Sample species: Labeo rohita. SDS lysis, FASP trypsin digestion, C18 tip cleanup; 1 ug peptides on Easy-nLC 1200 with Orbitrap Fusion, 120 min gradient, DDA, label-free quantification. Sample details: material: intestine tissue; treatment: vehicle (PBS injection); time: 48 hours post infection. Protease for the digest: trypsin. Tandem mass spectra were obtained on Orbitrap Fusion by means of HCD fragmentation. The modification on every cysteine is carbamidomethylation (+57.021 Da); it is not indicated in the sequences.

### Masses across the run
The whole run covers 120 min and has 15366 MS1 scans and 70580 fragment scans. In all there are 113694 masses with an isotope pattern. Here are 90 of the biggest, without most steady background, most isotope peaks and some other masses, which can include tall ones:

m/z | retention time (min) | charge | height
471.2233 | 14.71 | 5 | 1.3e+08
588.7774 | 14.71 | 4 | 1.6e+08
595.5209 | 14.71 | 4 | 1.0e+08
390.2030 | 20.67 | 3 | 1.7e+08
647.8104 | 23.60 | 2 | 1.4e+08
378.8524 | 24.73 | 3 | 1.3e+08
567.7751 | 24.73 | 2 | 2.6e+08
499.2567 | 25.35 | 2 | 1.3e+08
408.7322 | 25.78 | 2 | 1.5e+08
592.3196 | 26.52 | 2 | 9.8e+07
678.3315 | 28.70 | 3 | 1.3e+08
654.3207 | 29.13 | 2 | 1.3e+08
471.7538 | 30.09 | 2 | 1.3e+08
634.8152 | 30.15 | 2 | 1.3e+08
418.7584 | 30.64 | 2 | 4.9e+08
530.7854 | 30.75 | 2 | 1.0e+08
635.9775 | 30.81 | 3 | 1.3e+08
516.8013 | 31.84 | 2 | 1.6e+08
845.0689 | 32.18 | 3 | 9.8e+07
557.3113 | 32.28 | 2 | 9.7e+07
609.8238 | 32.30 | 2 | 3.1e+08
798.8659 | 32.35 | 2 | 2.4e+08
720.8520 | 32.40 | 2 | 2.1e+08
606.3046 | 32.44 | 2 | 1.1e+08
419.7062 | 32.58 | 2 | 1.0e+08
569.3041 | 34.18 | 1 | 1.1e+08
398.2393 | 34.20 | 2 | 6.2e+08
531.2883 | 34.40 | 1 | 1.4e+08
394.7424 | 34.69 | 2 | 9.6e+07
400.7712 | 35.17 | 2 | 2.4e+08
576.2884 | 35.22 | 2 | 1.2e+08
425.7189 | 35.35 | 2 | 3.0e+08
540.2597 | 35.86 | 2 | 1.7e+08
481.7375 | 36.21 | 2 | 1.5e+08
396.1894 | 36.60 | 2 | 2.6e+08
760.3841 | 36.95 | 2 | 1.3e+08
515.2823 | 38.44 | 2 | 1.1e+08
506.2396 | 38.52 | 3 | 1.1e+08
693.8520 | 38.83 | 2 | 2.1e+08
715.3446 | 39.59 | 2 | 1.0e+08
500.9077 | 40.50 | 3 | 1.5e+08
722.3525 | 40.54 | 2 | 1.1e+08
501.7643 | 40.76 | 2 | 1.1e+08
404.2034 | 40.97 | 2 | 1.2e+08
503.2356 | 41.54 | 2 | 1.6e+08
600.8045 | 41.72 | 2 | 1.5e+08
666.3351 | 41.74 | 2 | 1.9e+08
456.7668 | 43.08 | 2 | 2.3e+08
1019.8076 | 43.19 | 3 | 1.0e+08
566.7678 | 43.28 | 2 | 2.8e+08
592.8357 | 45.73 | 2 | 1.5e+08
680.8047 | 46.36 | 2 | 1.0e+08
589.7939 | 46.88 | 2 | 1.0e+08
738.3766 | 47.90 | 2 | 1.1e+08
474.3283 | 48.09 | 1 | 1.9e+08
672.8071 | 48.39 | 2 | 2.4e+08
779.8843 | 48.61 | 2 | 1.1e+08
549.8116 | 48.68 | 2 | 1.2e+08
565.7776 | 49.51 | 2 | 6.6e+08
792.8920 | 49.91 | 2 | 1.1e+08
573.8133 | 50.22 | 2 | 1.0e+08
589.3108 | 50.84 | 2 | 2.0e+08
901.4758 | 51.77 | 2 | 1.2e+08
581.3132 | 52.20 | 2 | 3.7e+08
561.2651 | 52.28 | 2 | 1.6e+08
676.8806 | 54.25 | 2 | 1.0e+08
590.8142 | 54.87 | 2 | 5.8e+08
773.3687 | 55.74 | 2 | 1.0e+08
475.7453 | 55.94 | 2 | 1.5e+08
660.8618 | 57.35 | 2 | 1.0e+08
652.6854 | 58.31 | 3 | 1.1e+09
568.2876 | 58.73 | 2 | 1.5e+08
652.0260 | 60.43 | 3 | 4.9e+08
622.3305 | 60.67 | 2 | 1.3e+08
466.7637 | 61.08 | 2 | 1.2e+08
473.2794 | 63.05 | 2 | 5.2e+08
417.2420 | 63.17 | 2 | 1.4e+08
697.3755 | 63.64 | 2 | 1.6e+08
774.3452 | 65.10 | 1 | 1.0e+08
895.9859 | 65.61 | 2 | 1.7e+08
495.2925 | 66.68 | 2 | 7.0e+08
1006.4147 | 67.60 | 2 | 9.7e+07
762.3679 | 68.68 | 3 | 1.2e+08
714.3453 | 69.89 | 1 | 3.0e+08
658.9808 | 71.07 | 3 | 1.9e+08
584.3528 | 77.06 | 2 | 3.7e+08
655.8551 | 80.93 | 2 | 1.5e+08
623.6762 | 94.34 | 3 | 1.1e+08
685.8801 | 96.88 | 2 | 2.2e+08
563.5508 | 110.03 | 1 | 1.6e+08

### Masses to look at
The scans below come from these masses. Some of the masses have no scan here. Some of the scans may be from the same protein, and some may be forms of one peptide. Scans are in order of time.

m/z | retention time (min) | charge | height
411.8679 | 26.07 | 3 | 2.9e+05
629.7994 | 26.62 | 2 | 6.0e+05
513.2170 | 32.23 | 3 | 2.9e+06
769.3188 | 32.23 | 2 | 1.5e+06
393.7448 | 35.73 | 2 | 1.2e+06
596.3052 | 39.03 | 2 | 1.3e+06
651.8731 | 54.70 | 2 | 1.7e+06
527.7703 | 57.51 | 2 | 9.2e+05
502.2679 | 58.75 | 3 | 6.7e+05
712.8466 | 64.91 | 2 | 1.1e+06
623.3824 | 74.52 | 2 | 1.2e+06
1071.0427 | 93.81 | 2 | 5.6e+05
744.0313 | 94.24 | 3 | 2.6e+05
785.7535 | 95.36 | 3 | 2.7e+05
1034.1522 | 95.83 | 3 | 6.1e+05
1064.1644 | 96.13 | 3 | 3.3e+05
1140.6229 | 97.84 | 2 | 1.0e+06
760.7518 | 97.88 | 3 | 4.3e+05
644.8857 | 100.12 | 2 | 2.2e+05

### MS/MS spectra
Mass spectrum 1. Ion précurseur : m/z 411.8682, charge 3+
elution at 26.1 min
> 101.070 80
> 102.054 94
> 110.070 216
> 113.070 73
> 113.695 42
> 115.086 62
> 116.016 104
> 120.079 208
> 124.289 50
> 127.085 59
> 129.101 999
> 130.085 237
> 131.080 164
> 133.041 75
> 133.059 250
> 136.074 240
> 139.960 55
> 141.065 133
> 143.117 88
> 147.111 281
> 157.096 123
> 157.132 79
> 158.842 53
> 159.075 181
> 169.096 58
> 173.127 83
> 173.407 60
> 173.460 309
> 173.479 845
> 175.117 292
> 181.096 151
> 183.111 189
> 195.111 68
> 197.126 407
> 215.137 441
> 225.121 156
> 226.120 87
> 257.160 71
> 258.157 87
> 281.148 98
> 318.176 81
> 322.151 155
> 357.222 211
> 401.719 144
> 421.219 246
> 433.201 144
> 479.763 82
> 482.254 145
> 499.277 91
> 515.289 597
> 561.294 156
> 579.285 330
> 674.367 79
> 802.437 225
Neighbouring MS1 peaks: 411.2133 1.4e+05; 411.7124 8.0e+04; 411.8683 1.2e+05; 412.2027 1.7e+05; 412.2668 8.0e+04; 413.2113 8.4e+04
Fragment annotation: y1-H2O at 129.101, y1 at 147.111, y1-NH3 at 130.085, y8 at 802.437, y2++ at 131.080, y5 at 561.294, y4 at 433.201, y8++ at 401.719, y5++ at 281.148, y10++ at 479.763, y3 at 318.176, y6 at 674.367, immonium C(cam) at 133.041
Peptide candidates: {"DCGVGAIKDGNK": "99%"}

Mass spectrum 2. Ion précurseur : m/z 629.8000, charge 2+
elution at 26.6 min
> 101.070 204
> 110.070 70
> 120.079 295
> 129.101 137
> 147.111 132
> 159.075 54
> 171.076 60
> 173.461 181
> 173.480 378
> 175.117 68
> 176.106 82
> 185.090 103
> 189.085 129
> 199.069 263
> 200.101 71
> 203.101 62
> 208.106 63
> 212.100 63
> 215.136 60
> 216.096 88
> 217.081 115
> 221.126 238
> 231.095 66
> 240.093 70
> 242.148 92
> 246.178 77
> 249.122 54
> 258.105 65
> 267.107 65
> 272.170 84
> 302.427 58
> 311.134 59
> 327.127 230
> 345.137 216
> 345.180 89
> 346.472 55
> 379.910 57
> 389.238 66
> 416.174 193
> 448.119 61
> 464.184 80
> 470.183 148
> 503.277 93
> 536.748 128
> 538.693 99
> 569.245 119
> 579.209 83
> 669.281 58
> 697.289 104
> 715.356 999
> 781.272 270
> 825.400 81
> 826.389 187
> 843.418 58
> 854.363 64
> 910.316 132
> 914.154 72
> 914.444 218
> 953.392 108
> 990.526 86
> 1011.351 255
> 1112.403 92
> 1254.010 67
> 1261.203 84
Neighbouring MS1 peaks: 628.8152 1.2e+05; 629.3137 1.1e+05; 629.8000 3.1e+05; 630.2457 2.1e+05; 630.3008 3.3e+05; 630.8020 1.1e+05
Fragment annotation: y7 at 715.356, b2-H2O at 199.069, b3-H2O at 327.127, y9 at 914.444, b3 at 345.137, immonium Q at 101.070, b4 at 416.174, y8-NH3 at 826.389, int(PDGAE) at 470.183, y1-H2O at 129.101, y1 at 147.111, a2 at 189.085, b2 at 217.081, y5 at 503.277, y8-H2O at 825.400, y2 at 246.178, int(GAE-H2O) at 240.093, int(GAE) at 258.105, y8 at 843.418
Peptide candidates: {"DTQAQPDGAEVK": "99%"}

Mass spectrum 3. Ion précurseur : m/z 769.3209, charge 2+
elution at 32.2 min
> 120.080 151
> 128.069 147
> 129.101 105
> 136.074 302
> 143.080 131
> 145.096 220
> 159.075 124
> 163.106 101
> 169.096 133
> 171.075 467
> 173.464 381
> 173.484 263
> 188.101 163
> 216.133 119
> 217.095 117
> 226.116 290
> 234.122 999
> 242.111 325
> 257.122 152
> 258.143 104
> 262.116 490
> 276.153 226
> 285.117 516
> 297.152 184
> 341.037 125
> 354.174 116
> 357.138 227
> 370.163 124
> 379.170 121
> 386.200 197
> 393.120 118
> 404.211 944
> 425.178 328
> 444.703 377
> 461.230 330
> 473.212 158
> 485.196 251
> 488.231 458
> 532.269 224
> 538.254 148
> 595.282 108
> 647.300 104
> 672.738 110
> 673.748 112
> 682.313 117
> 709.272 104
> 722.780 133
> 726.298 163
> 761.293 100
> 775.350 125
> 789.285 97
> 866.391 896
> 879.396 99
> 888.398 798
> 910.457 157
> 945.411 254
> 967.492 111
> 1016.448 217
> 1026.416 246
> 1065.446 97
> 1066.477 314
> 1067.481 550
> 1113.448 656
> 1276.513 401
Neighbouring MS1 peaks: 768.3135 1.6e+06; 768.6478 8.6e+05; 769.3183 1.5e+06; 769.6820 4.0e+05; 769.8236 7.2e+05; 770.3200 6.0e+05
Fragment annotation: a2 at 234.122, y8 at 866.391, y10 at 1113.448, b2 at 262.116, y4 at 488.231, y11 at 1276.513, b3 at 425.178, int(PSG) at 242.111, immonium Y at 136.074, y9 at 1026.416, y2 at 276.153, immonium F at 120.080, int(PSGH) at 379.170, y6 at 682.313, y1-H2O at 129.101, y2-H2O at 258.143
Peptide candidates: {"NFYSCPSGHPDEK": "99%"}

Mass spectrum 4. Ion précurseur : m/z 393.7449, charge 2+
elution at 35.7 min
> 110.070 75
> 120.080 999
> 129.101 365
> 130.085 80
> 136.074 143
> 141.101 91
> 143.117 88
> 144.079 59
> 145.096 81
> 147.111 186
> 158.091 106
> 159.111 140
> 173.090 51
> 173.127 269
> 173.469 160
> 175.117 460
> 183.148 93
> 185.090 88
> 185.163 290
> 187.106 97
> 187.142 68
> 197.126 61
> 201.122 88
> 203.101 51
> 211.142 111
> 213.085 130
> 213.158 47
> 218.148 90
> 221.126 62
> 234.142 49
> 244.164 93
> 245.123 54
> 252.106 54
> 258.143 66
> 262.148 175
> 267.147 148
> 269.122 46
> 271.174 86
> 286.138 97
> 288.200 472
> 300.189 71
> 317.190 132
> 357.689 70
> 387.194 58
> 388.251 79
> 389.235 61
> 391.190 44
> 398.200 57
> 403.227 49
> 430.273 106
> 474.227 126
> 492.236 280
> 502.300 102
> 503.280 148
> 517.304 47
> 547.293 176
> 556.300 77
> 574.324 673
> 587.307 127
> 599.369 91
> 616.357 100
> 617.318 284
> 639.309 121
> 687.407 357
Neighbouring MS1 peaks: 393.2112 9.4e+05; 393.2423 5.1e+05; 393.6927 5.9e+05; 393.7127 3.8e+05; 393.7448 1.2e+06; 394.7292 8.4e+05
Fragment annotation: y2 at 288.200, y1 at 175.117, a2 at 129.101, y6 at 687.407, y1-NH3 at 158.091, y2-NH3 at 271.174, b3 at 258.143
Peptide candidates: {"VGTQLIR": "50%"}

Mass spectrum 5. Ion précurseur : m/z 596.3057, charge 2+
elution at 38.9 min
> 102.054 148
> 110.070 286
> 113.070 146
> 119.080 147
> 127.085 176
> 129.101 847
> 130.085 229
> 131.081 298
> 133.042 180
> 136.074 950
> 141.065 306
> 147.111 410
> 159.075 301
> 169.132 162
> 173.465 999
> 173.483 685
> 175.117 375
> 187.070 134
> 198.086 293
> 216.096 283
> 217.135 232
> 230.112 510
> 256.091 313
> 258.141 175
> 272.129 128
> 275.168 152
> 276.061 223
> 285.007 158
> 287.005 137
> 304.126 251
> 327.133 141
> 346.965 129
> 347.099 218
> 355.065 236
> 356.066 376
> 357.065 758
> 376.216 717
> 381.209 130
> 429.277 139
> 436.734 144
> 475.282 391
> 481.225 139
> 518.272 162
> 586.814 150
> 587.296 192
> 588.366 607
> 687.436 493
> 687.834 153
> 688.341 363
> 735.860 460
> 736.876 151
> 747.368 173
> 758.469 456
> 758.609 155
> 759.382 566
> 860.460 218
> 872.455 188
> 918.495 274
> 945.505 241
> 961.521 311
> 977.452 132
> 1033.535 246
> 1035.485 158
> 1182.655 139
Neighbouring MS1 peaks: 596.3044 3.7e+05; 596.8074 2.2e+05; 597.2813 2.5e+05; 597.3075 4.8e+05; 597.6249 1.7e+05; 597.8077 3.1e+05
Fragment annotation: y1-H2O at 129.101, y3 at 376.216, y5 at 588.366, y6 at 687.436, y7 at 758.469, y1 at 147.111, y4 at 475.282, b3-H2O at 256.091, b2-H2O at 141.065, b2 at 159.075, a2 at 131.081, y8 at 918.495, y9 at 1033.535, y1-NH3 at 130.085, int(DCA) at 347.099, precursor-H2O++ at 587.296, immonium C(cam) at 133.042, y2-NH3 at 258.141, y2 at 275.168
Peptide candidates: {"GTDCAVLVTQK": "99%"}

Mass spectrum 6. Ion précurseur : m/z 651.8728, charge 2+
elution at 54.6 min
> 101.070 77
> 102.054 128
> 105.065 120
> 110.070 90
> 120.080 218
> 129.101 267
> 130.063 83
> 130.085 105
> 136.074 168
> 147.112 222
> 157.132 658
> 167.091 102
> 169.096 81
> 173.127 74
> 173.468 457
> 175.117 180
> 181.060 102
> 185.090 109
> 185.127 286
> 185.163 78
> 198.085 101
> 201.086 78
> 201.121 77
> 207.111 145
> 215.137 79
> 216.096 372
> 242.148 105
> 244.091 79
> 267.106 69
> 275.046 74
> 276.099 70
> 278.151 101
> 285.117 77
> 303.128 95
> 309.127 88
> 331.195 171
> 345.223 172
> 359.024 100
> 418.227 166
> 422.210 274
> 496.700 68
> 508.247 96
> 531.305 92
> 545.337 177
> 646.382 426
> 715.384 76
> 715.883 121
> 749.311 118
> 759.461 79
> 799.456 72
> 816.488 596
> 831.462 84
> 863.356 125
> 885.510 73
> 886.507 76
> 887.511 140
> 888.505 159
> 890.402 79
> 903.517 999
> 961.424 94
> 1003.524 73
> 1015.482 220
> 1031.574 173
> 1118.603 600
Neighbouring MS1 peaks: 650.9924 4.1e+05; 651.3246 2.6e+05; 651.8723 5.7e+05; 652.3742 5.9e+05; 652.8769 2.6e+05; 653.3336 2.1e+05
Fragment annotation: y9 at 903.517, a2 at 157.132, y11 at 1118.603, y8 at 816.488, y6 at 646.382, int(SQ) at 216.096, b2 at 185.127, y1 at 175.117, y5 at 545.337, y10 at 1031.574, y3 at 345.223, int(SQ-H2O) at 198.085, int(SQS) at 303.128, y7 at 759.461, int(LT) at 215.137, int(IS) at 201.121, int(SQS-H2O) at 285.117, immonium Q at 101.070, y9-H2O isotope at 886.507, int(IS-CO) at 173.127, y9-H2O at 885.510, y8-NH3 at 799.456
Peptide candidates: {"AISQSGLTTVGIR": "99%"}

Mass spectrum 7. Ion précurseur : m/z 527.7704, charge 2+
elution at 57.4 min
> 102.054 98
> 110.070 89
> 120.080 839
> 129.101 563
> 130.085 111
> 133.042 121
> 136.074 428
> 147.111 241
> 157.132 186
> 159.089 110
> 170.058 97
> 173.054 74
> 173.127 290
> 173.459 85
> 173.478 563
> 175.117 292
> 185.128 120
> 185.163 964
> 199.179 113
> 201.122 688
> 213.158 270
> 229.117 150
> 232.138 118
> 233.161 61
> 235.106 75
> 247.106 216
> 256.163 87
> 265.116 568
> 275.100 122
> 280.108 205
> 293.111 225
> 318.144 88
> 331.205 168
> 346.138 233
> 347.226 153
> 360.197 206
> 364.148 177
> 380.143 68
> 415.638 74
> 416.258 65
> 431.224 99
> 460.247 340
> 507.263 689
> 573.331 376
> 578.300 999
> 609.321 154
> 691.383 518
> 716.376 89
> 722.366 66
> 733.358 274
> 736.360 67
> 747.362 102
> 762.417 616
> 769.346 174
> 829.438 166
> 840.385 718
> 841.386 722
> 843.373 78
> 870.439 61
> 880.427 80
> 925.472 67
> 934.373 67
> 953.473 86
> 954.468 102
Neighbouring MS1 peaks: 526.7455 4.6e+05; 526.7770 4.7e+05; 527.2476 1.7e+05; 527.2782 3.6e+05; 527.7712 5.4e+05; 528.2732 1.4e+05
Fragment annotation: y5 at 578.300, immonium F at 120.080, y4 at 507.263, y7 at 762.417, a2 at 265.116, y6 at 691.383, immonium Y at 136.074, y1 at 175.117, b3-H2O at 346.138, b2 at 293.111, y3 at 360.197, b3 at 364.148, b2-H2O at 275.100, a1 at 102.054, int(ALA) at 256.163, y8 at 925.472
Peptide candidates: {"EYALAFGQR": "99%"}

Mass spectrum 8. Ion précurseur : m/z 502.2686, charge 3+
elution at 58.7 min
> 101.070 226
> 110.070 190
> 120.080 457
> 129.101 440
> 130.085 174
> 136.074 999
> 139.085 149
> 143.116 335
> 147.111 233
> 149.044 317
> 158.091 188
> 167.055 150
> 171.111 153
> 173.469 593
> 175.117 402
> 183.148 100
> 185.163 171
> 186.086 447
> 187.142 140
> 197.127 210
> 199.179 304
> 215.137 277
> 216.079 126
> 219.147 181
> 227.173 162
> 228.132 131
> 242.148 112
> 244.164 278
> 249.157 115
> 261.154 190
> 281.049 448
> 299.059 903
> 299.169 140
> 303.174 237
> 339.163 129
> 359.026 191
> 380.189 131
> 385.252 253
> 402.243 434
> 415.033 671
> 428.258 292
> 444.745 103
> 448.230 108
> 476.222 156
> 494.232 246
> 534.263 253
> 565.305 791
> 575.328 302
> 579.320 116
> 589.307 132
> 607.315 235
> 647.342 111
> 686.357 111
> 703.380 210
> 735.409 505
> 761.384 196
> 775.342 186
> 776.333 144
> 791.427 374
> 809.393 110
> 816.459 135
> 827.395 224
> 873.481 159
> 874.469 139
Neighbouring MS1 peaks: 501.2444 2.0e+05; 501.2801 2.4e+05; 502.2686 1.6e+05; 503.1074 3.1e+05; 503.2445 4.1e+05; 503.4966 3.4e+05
Fragment annotation: immonium Y at 136.074, y4 at 565.305, y6 at 735.409, y3 at 402.243, y1 at 175.117, a2 at 215.137, b4 at 494.232, y2 at 303.174, b5 at 607.315, immonium Q at 101.070, b7 at 827.395, immonium H at 110.070, y1-NH3 at 158.091, b4-H2O at 476.222, b5-H2O at 589.307, b3 at 380.189, a5 at 579.320, b7-H2O at 809.393
Peptide candidates: {"EIHNIYGLYVQR": "99%"}

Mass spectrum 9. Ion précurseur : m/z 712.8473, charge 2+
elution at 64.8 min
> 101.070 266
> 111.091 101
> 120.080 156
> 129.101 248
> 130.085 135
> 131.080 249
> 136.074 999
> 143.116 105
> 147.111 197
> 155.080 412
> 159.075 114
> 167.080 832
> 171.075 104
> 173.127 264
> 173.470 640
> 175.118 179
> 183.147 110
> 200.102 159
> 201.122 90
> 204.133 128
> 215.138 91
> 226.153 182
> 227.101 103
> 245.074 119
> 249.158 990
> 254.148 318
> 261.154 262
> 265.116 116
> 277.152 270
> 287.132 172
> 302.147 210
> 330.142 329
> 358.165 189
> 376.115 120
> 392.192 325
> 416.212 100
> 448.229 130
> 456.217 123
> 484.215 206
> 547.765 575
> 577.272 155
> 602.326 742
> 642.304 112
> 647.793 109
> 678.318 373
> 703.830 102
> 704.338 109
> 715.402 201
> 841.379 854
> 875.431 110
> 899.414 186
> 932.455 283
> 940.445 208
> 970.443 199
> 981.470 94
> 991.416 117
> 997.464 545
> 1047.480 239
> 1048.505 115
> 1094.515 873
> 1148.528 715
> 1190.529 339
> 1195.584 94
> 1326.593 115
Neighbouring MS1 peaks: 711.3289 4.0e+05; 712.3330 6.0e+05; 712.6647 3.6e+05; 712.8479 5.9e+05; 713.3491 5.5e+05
Fragment annotation: immonium Y at 136.074, a2 at 249.158, y5 at 602.326, y10 at 1148.528, y3 at 392.192, y8 at 932.455, b2 at 277.152, y2 at 261.154, y1-H2O at 129.101, y9 at 1047.480, y6 at 715.402, y1 at 147.111, y1-NH3 at 130.085, y7 at 875.431, precursor-NH3++ at 704.338, y11-NH3++ at 647.793, precursor-H2O++ at 703.830
Peptide candidates: {"IYTDGCLPIMNK": "99%"}

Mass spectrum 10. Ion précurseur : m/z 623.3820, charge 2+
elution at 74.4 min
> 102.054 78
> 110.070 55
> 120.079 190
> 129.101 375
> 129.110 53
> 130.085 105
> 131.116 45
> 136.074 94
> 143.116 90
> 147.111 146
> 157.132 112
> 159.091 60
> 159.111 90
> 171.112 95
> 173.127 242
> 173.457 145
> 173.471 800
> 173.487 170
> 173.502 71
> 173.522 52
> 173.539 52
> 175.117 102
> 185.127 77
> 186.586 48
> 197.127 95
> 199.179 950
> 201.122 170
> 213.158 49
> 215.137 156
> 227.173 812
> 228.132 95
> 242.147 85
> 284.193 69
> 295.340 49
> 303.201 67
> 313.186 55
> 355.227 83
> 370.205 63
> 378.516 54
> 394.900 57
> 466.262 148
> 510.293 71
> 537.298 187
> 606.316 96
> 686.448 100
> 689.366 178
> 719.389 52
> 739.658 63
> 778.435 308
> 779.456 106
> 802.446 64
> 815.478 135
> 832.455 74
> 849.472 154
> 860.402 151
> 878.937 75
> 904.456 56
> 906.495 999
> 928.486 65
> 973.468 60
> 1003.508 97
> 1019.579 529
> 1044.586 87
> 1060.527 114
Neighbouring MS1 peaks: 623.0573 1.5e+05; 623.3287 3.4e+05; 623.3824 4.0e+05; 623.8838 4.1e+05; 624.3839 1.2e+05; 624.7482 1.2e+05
Fragment annotation: y10 at 906.495, a2 at 199.179, b2 at 227.173, y11 at 1019.579, y1-H2O at 129.101, y8 at 778.435, y5 at 537.298, y9 at 849.472, y4 at 466.262, y1 at 147.111, int(AL-CO) at 157.132, y1-NH3 at 130.085, int(IG) at 171.112, immonium Y at 136.074, int(IG-CO) at 143.116, int(IGA) at 242.147, int(AL) at 185.127, y9-NH3 at 832.455, y11++ at 510.293, int(LIG) at 284.193, y3 at 303.201, int(AGAL) at 313.186
Peptide candidates: {"LLIGAGALAYGVK": "99%"}

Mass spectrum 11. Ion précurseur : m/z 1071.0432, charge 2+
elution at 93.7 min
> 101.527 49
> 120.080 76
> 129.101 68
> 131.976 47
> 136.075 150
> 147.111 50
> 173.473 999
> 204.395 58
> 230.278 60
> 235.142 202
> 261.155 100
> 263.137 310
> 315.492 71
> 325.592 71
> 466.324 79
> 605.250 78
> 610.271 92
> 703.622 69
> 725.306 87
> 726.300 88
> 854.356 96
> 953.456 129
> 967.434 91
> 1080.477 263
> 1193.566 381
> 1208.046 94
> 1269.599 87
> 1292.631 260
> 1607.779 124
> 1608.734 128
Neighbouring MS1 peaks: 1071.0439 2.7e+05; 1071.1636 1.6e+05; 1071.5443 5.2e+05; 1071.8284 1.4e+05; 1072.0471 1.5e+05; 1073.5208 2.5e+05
Fragment annotation: y10 at 1193.566, b2 at 263.137, y9 at 1080.477, y11 at 1292.631, a2 at 235.142, immonium Y at 136.075, y14 at 1607.779, y2 at 261.155, y5 at 610.271, y6 at 725.306, immonium F at 120.080, y1-H2O at 129.101, y1 at 147.111
Peptide candidates: {"VYLSADSLVLNLQDDSFNK": "90%"}

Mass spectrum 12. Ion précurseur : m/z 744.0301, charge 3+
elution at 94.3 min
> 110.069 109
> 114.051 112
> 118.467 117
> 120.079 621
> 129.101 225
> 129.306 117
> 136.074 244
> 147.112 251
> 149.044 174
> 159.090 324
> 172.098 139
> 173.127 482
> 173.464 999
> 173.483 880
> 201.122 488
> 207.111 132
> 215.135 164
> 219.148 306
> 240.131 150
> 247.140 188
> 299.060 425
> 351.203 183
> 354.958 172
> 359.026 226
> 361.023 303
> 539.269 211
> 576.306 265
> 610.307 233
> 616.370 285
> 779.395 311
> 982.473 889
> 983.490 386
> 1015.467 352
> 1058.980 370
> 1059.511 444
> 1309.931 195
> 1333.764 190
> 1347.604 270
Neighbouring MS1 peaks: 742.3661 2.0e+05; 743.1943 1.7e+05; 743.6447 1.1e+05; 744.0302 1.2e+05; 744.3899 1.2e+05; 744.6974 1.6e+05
Fragment annotation: y10 at 982.473, immonium F at 120.079, b2 at 201.122, a2 at 173.127, y20++ at 1058.980, y19++ at 1015.467, immonium W at 159.090, y15++ at 779.395, y1 at 147.112, y6 at 610.307, y1-H2O at 129.101, y5 at 539.269, y3 at 351.203, b3-H2O at 240.131, immonium H at 110.069
Peptide candidates: {"LSGDWNPLHIDPGFAAMGGFK": "90%"}

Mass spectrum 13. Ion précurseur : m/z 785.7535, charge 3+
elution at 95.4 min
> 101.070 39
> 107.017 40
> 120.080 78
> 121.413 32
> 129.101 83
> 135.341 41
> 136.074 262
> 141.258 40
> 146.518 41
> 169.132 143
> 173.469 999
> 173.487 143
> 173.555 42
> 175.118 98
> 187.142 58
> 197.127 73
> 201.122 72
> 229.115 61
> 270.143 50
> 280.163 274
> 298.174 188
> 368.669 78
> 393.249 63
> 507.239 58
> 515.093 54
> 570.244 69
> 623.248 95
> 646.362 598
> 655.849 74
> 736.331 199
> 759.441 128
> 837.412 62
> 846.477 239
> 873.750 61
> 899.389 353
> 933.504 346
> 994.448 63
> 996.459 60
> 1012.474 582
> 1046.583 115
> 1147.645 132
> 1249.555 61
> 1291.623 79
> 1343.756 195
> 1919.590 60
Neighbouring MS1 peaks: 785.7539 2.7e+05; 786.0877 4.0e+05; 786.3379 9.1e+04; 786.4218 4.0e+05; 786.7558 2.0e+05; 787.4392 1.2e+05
Fragment annotation: y5 at 646.362, b9 at 1012.474, b8 at 899.389, y8 at 933.504, int(PVT-H2O) at 280.163, immonium Y at 136.074, y7 at 846.477, b7 at 736.331, y12 at 1343.756, int(PVT) at 298.174, int(PV-CO) at 169.132, y10 at 1147.645, y6 at 759.441, y9 at 1046.583, y1 at 175.118, b6 at 623.248, b12-H2O at 1291.623, b7++ at 368.669, immonium F at 120.080, int(PV) at 197.127, int(VT) at 201.122, immonium Q at 101.070
Peptide candidates: {"HN[Deamidated]GAQNLYIPVTLSSIPVFQR": "85%", "HNGAQN[Deamidated]LYIPVTLSSIPVFQR": "10%"}
Too few site-determining ions to place the modification firmly.

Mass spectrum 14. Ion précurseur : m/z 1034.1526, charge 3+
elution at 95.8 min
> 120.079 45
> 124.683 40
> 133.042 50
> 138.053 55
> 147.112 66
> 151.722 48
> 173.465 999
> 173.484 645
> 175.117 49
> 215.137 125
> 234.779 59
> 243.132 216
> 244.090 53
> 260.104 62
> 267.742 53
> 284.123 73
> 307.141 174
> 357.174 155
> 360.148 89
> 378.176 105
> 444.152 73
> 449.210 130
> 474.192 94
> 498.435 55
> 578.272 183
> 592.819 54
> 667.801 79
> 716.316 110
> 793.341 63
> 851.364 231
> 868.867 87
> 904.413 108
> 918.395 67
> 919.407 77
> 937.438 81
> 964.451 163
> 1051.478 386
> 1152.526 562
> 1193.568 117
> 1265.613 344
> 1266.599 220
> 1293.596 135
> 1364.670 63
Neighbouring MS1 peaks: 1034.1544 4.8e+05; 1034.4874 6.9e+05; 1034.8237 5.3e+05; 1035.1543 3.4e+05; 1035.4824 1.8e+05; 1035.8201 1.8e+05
Fragment annotation: y10 at 1152.526, b9 at 1051.478, y11 at 1265.613, y7 at 851.364, b2 at 243.132, y2 at 307.141, y8 at 964.451, b3 at 357.174, b11 at 1293.596, y4 at 449.210, a2 at 215.137, b6 at 716.316, y16++ at 904.413, y3 at 378.176, int(NPFD) at 474.192, b15++ at 868.867, int(PAD) at 284.123, int(PADC) at 444.152, b16++ at 918.395, y1 at 147.112, y12 at 1364.670, int(CV) at 260.104, int(EN) at 244.090, immonium C(cam) at 133.042, immonium F at 120.079
Peptide candidates: {"LENPFDPHTLEPADCVITSLCLEAACK": "99%"}

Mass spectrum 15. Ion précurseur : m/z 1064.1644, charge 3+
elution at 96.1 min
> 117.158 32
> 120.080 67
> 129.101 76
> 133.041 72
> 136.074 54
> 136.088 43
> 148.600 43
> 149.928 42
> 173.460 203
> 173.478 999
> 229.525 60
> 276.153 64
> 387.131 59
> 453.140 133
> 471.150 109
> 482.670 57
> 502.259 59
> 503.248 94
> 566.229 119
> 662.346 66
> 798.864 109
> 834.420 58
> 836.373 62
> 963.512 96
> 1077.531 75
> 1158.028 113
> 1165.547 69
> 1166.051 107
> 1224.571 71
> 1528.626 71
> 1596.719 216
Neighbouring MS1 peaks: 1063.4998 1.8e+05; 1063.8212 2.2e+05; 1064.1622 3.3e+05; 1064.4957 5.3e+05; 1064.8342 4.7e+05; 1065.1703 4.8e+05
Fragment annotation: y13 at 1596.719, y13++ at 798.864, y8 at 963.512, y1-H2O at 129.101, immonium C(cam) at 133.041, immonium F at 120.080, y5 at 662.346, y2 at 276.153, b5-H2O at 502.259
Peptide candidates: {"SLTFANNALTSSNLCPDCNFSTLSWIEK": "60%"}

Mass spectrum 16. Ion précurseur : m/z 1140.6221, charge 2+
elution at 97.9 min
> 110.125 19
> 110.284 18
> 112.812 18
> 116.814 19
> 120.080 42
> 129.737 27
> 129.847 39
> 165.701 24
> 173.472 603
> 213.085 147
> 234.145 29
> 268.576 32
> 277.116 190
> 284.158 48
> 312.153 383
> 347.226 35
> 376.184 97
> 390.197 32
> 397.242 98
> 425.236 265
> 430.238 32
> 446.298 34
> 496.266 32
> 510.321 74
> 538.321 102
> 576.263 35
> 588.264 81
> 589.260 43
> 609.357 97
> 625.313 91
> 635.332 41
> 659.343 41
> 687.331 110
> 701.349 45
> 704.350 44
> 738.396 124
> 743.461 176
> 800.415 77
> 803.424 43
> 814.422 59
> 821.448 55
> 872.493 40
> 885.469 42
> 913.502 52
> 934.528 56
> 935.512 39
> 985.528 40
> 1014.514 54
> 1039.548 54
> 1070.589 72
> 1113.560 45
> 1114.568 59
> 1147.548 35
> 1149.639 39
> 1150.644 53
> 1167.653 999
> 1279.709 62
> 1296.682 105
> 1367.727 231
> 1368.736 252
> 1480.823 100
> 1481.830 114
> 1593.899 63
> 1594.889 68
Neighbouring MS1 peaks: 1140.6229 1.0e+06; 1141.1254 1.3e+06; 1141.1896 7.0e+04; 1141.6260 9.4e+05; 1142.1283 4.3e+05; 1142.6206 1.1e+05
Fragment annotation: y11 at 1167.653, int(VPD) at 312.153, int(PDVL) at 425.236, y13 isotope at 1368.736, y13 at 1367.727, b2 at 277.116, y7 at 743.461, int(PD) at 213.085, y14 isotope at 1481.830, b6 at 687.331, y12 at 1296.682, int(PDVLI) at 538.321, y14 at 1480.823, int(PLSV) at 397.242, int(PDVLIA) at 609.357, b3 at 376.184, int(PTEPLS) at 625.313, b5 at 588.264, b7 at 800.415, int(PLSVL) at 510.321, y10 at 1070.589, y15 isotope at 1594.889, y15 at 1593.899, b10 isotope at 1114.568, y11-NH3 at 1150.644, b8 at 913.502, b10 at 1113.560, immonium F at 120.080, int(PPTEPL) at 635.332, y8 at 872.493, y11-H2O at 1149.639, y3 at 347.226, y4 at 446.298, y2 at 234.145
Peptide candidates: {"FEVPDVLIAEPPTEPLSVLSK": "99%"}

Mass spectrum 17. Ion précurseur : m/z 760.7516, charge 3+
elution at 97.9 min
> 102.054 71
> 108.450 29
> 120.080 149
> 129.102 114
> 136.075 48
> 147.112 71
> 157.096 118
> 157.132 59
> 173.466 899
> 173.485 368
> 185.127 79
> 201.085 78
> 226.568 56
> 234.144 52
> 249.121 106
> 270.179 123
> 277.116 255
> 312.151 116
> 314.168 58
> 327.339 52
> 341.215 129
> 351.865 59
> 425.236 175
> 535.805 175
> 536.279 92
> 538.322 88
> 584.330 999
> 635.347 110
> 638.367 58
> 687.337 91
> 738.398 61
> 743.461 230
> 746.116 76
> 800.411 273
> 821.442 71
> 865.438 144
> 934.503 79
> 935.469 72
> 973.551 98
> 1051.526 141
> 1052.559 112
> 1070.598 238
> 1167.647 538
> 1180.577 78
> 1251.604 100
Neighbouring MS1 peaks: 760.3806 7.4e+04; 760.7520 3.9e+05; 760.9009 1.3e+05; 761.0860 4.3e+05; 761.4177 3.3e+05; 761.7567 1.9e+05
The same neutral mass as scan 16, at another charge and at about the same time. Shared peaks include that scan's b2, b6, b7, y2, y7, y10 and y11.
Fragment annotation: y11++ at 584.330, y11 at 1167.647, b7 at 800.411, b2 at 277.116, y10 at 1070.598, y7 at 743.461, int(PDVL) at 425.236, y10++ at 535.805, immonium F at 120.080, int(VPD) at 312.151, y1-H2O at 129.102, a2 at 249.121, y9 at 973.551, b6 at 687.337, int(PDVLI) at 538.322, int(IA) at 185.127, int(AE) at 201.085, immonium E at 102.054, y1 at 147.112, int(IA-CO) at 157.132, int(IAE) at 314.168, y2 at 234.144
Peptide candidates: {"FEVPDVLIAEPPTEPLSVLSK": "90%"}

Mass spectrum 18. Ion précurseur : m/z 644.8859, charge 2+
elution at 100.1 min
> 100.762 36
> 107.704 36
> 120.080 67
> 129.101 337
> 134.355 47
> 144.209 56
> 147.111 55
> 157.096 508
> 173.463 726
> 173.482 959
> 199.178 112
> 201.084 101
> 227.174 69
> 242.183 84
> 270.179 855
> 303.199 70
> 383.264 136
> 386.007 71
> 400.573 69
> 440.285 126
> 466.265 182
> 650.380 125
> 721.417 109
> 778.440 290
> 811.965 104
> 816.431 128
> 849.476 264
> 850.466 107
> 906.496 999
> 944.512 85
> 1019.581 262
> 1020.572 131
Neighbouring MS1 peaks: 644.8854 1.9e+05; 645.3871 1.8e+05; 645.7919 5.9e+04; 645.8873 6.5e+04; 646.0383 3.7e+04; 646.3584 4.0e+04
Compared with scan 10, the neutral mass is about 43.01 Da heavier. Shared peaks include scan 10's y1, y3, y4, y8, y9, y10 and y11. Shifted by that mass: that scan's b2 to 270.179.
Fragment annotation: y10 at 906.496, b2 at 270.179, b1 at 157.096, a1 at 129.101, y8 at 778.440, y9 at 849.476, y11 at 1019.581, y4 at 466.265, b3 at 383.264, b4 at 440.285, y6 at 650.380, int(LI-CO) at 199.178, y7 at 721.417, a2 at 242.183, y3 at 303.199, int(LI) at 227.174, y1 at 147.111
Peptide candidates: {"[Carbamyl]-LLIGAGALAYGVK": "90%"}

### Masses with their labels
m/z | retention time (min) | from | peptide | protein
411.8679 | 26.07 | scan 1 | DCGVGAIKDGNK | non-specific serine/threonine protein kinase (A0A498MLY0)
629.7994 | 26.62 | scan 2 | DTQAQPDGAEVK | Neutral alpha-glucosidase AB (A0A498N589)
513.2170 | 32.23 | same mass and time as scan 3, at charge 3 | NFYSCPSGHPDEK | Nicotinamide N-methyltransferase (A0ABQ8LG22)
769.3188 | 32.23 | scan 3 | NFYSCPSGHPDEK | Nicotinamide N-methyltransferase (A0ABQ8LG22)
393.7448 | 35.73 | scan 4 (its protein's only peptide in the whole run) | VGTQLIR (uncertain) | ATP-binding cassette sub-family G member 2-like protein (A0A498LUZ5), if the peptide is right (rests on one peptide)
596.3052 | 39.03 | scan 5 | GTDCAVLVTQK | Proteasome subunit alpha type (A0A498L1W8)
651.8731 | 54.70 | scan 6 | AISQSGLTTVGIR | Proteasome subunit alpha type (A0A498L1W8)
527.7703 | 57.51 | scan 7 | EYALAFGQR | Peroxisomal multifunctional enzyme type 2 (A0A498NEL9)
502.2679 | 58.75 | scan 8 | EIHNIYGLYVQR | Neutral alpha-glucosidase AB (A0A498N589)
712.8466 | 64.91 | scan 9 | IYTDGCLPIMNK | non-specific serine/threonine protein kinase (A0A498MLY0)
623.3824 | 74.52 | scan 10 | LLIGAGALAYGVK | Prohibitin-2 (A0ABQ8MX05)
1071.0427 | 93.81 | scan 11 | VYLSADSLVLNLQDDSFNK | a variant or close relative of Prohibitin-2 (A0ABQ8MX05)
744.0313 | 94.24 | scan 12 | LSGDWNPLHIDPGFAAMGGFK | Peroxisomal multifunctional enzyme type 2 (A0A498NEL9)
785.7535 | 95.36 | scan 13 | HN[Deamidated]GAQNLYIPVTLSSIPVFQR (site uncertain) | Neutral alpha-glucosidase AB (A0A498N589)
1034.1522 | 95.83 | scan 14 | LENPFDPHTLEPADCVITSLCLEAACK | Nicotinamide N-methyltransferase (A0ABQ8LG22)
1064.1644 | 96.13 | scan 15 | SLTFANNALTSSNLCPDCNFSTLSWIEK (uncertain) | Neutral alpha-glucosidase AB (A0A498N589), if the peptide is right
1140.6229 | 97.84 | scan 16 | FEVPDVLIAEPPTEPLSVLSK | Neutral alpha-glucosidase AB (A0A498N589)
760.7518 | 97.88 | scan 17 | FEVPDVLIAEPPTEPLSVLSK | Neutral alpha-glucosidase AB (A0A498N589)
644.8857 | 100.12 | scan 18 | [Carbamyl]-LLIGAGALAYGVK | Prohibitin-2 (A0ABQ8MX05)

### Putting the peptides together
- Scans 1 and 9: 2 peptides of non-specific serine/threonine protein kinase (ROHU_007918, A0A498MLY0). These scans cover residues 659-682 of its 723 residues.
- Scans 2, 8, 13, 16 and 17: 4 peptides of Neutral alpha-glucosidase AB (ROHU_005566, A0A498N589). These scans cover residues 1013-1033, 1086-1097, 1470-1481 and 1685-1705 of its 2499 residues. Scan 15 may belong here too.
- Scans 3 and 14: 2 peptides of Nicotinamide N-methyltransferase (H4Q32_015650, A0ABQ8LG22). These scans cover residues 25-37 and 145-171 of its 264 residues.
- Scans 5 and 6: 2 peptides of Proteasome subunit alpha type (ROHU_027340, A0A498L1W8). These scans cover residues 31-54 of its 246 residues.
- Scans 7 and 12: 2 peptides of Peroxisomal multifunctional enzyme type 2 (ROHU_019218, A0A498NEL9). These scans cover residues 24-32 and 482-502 of its 680 residues.
- Scans 10, 11 and 18: 2 peptides of Prohibitin-2 (H4Q32_003832, A0ABQ8MX05) or of its close relatives.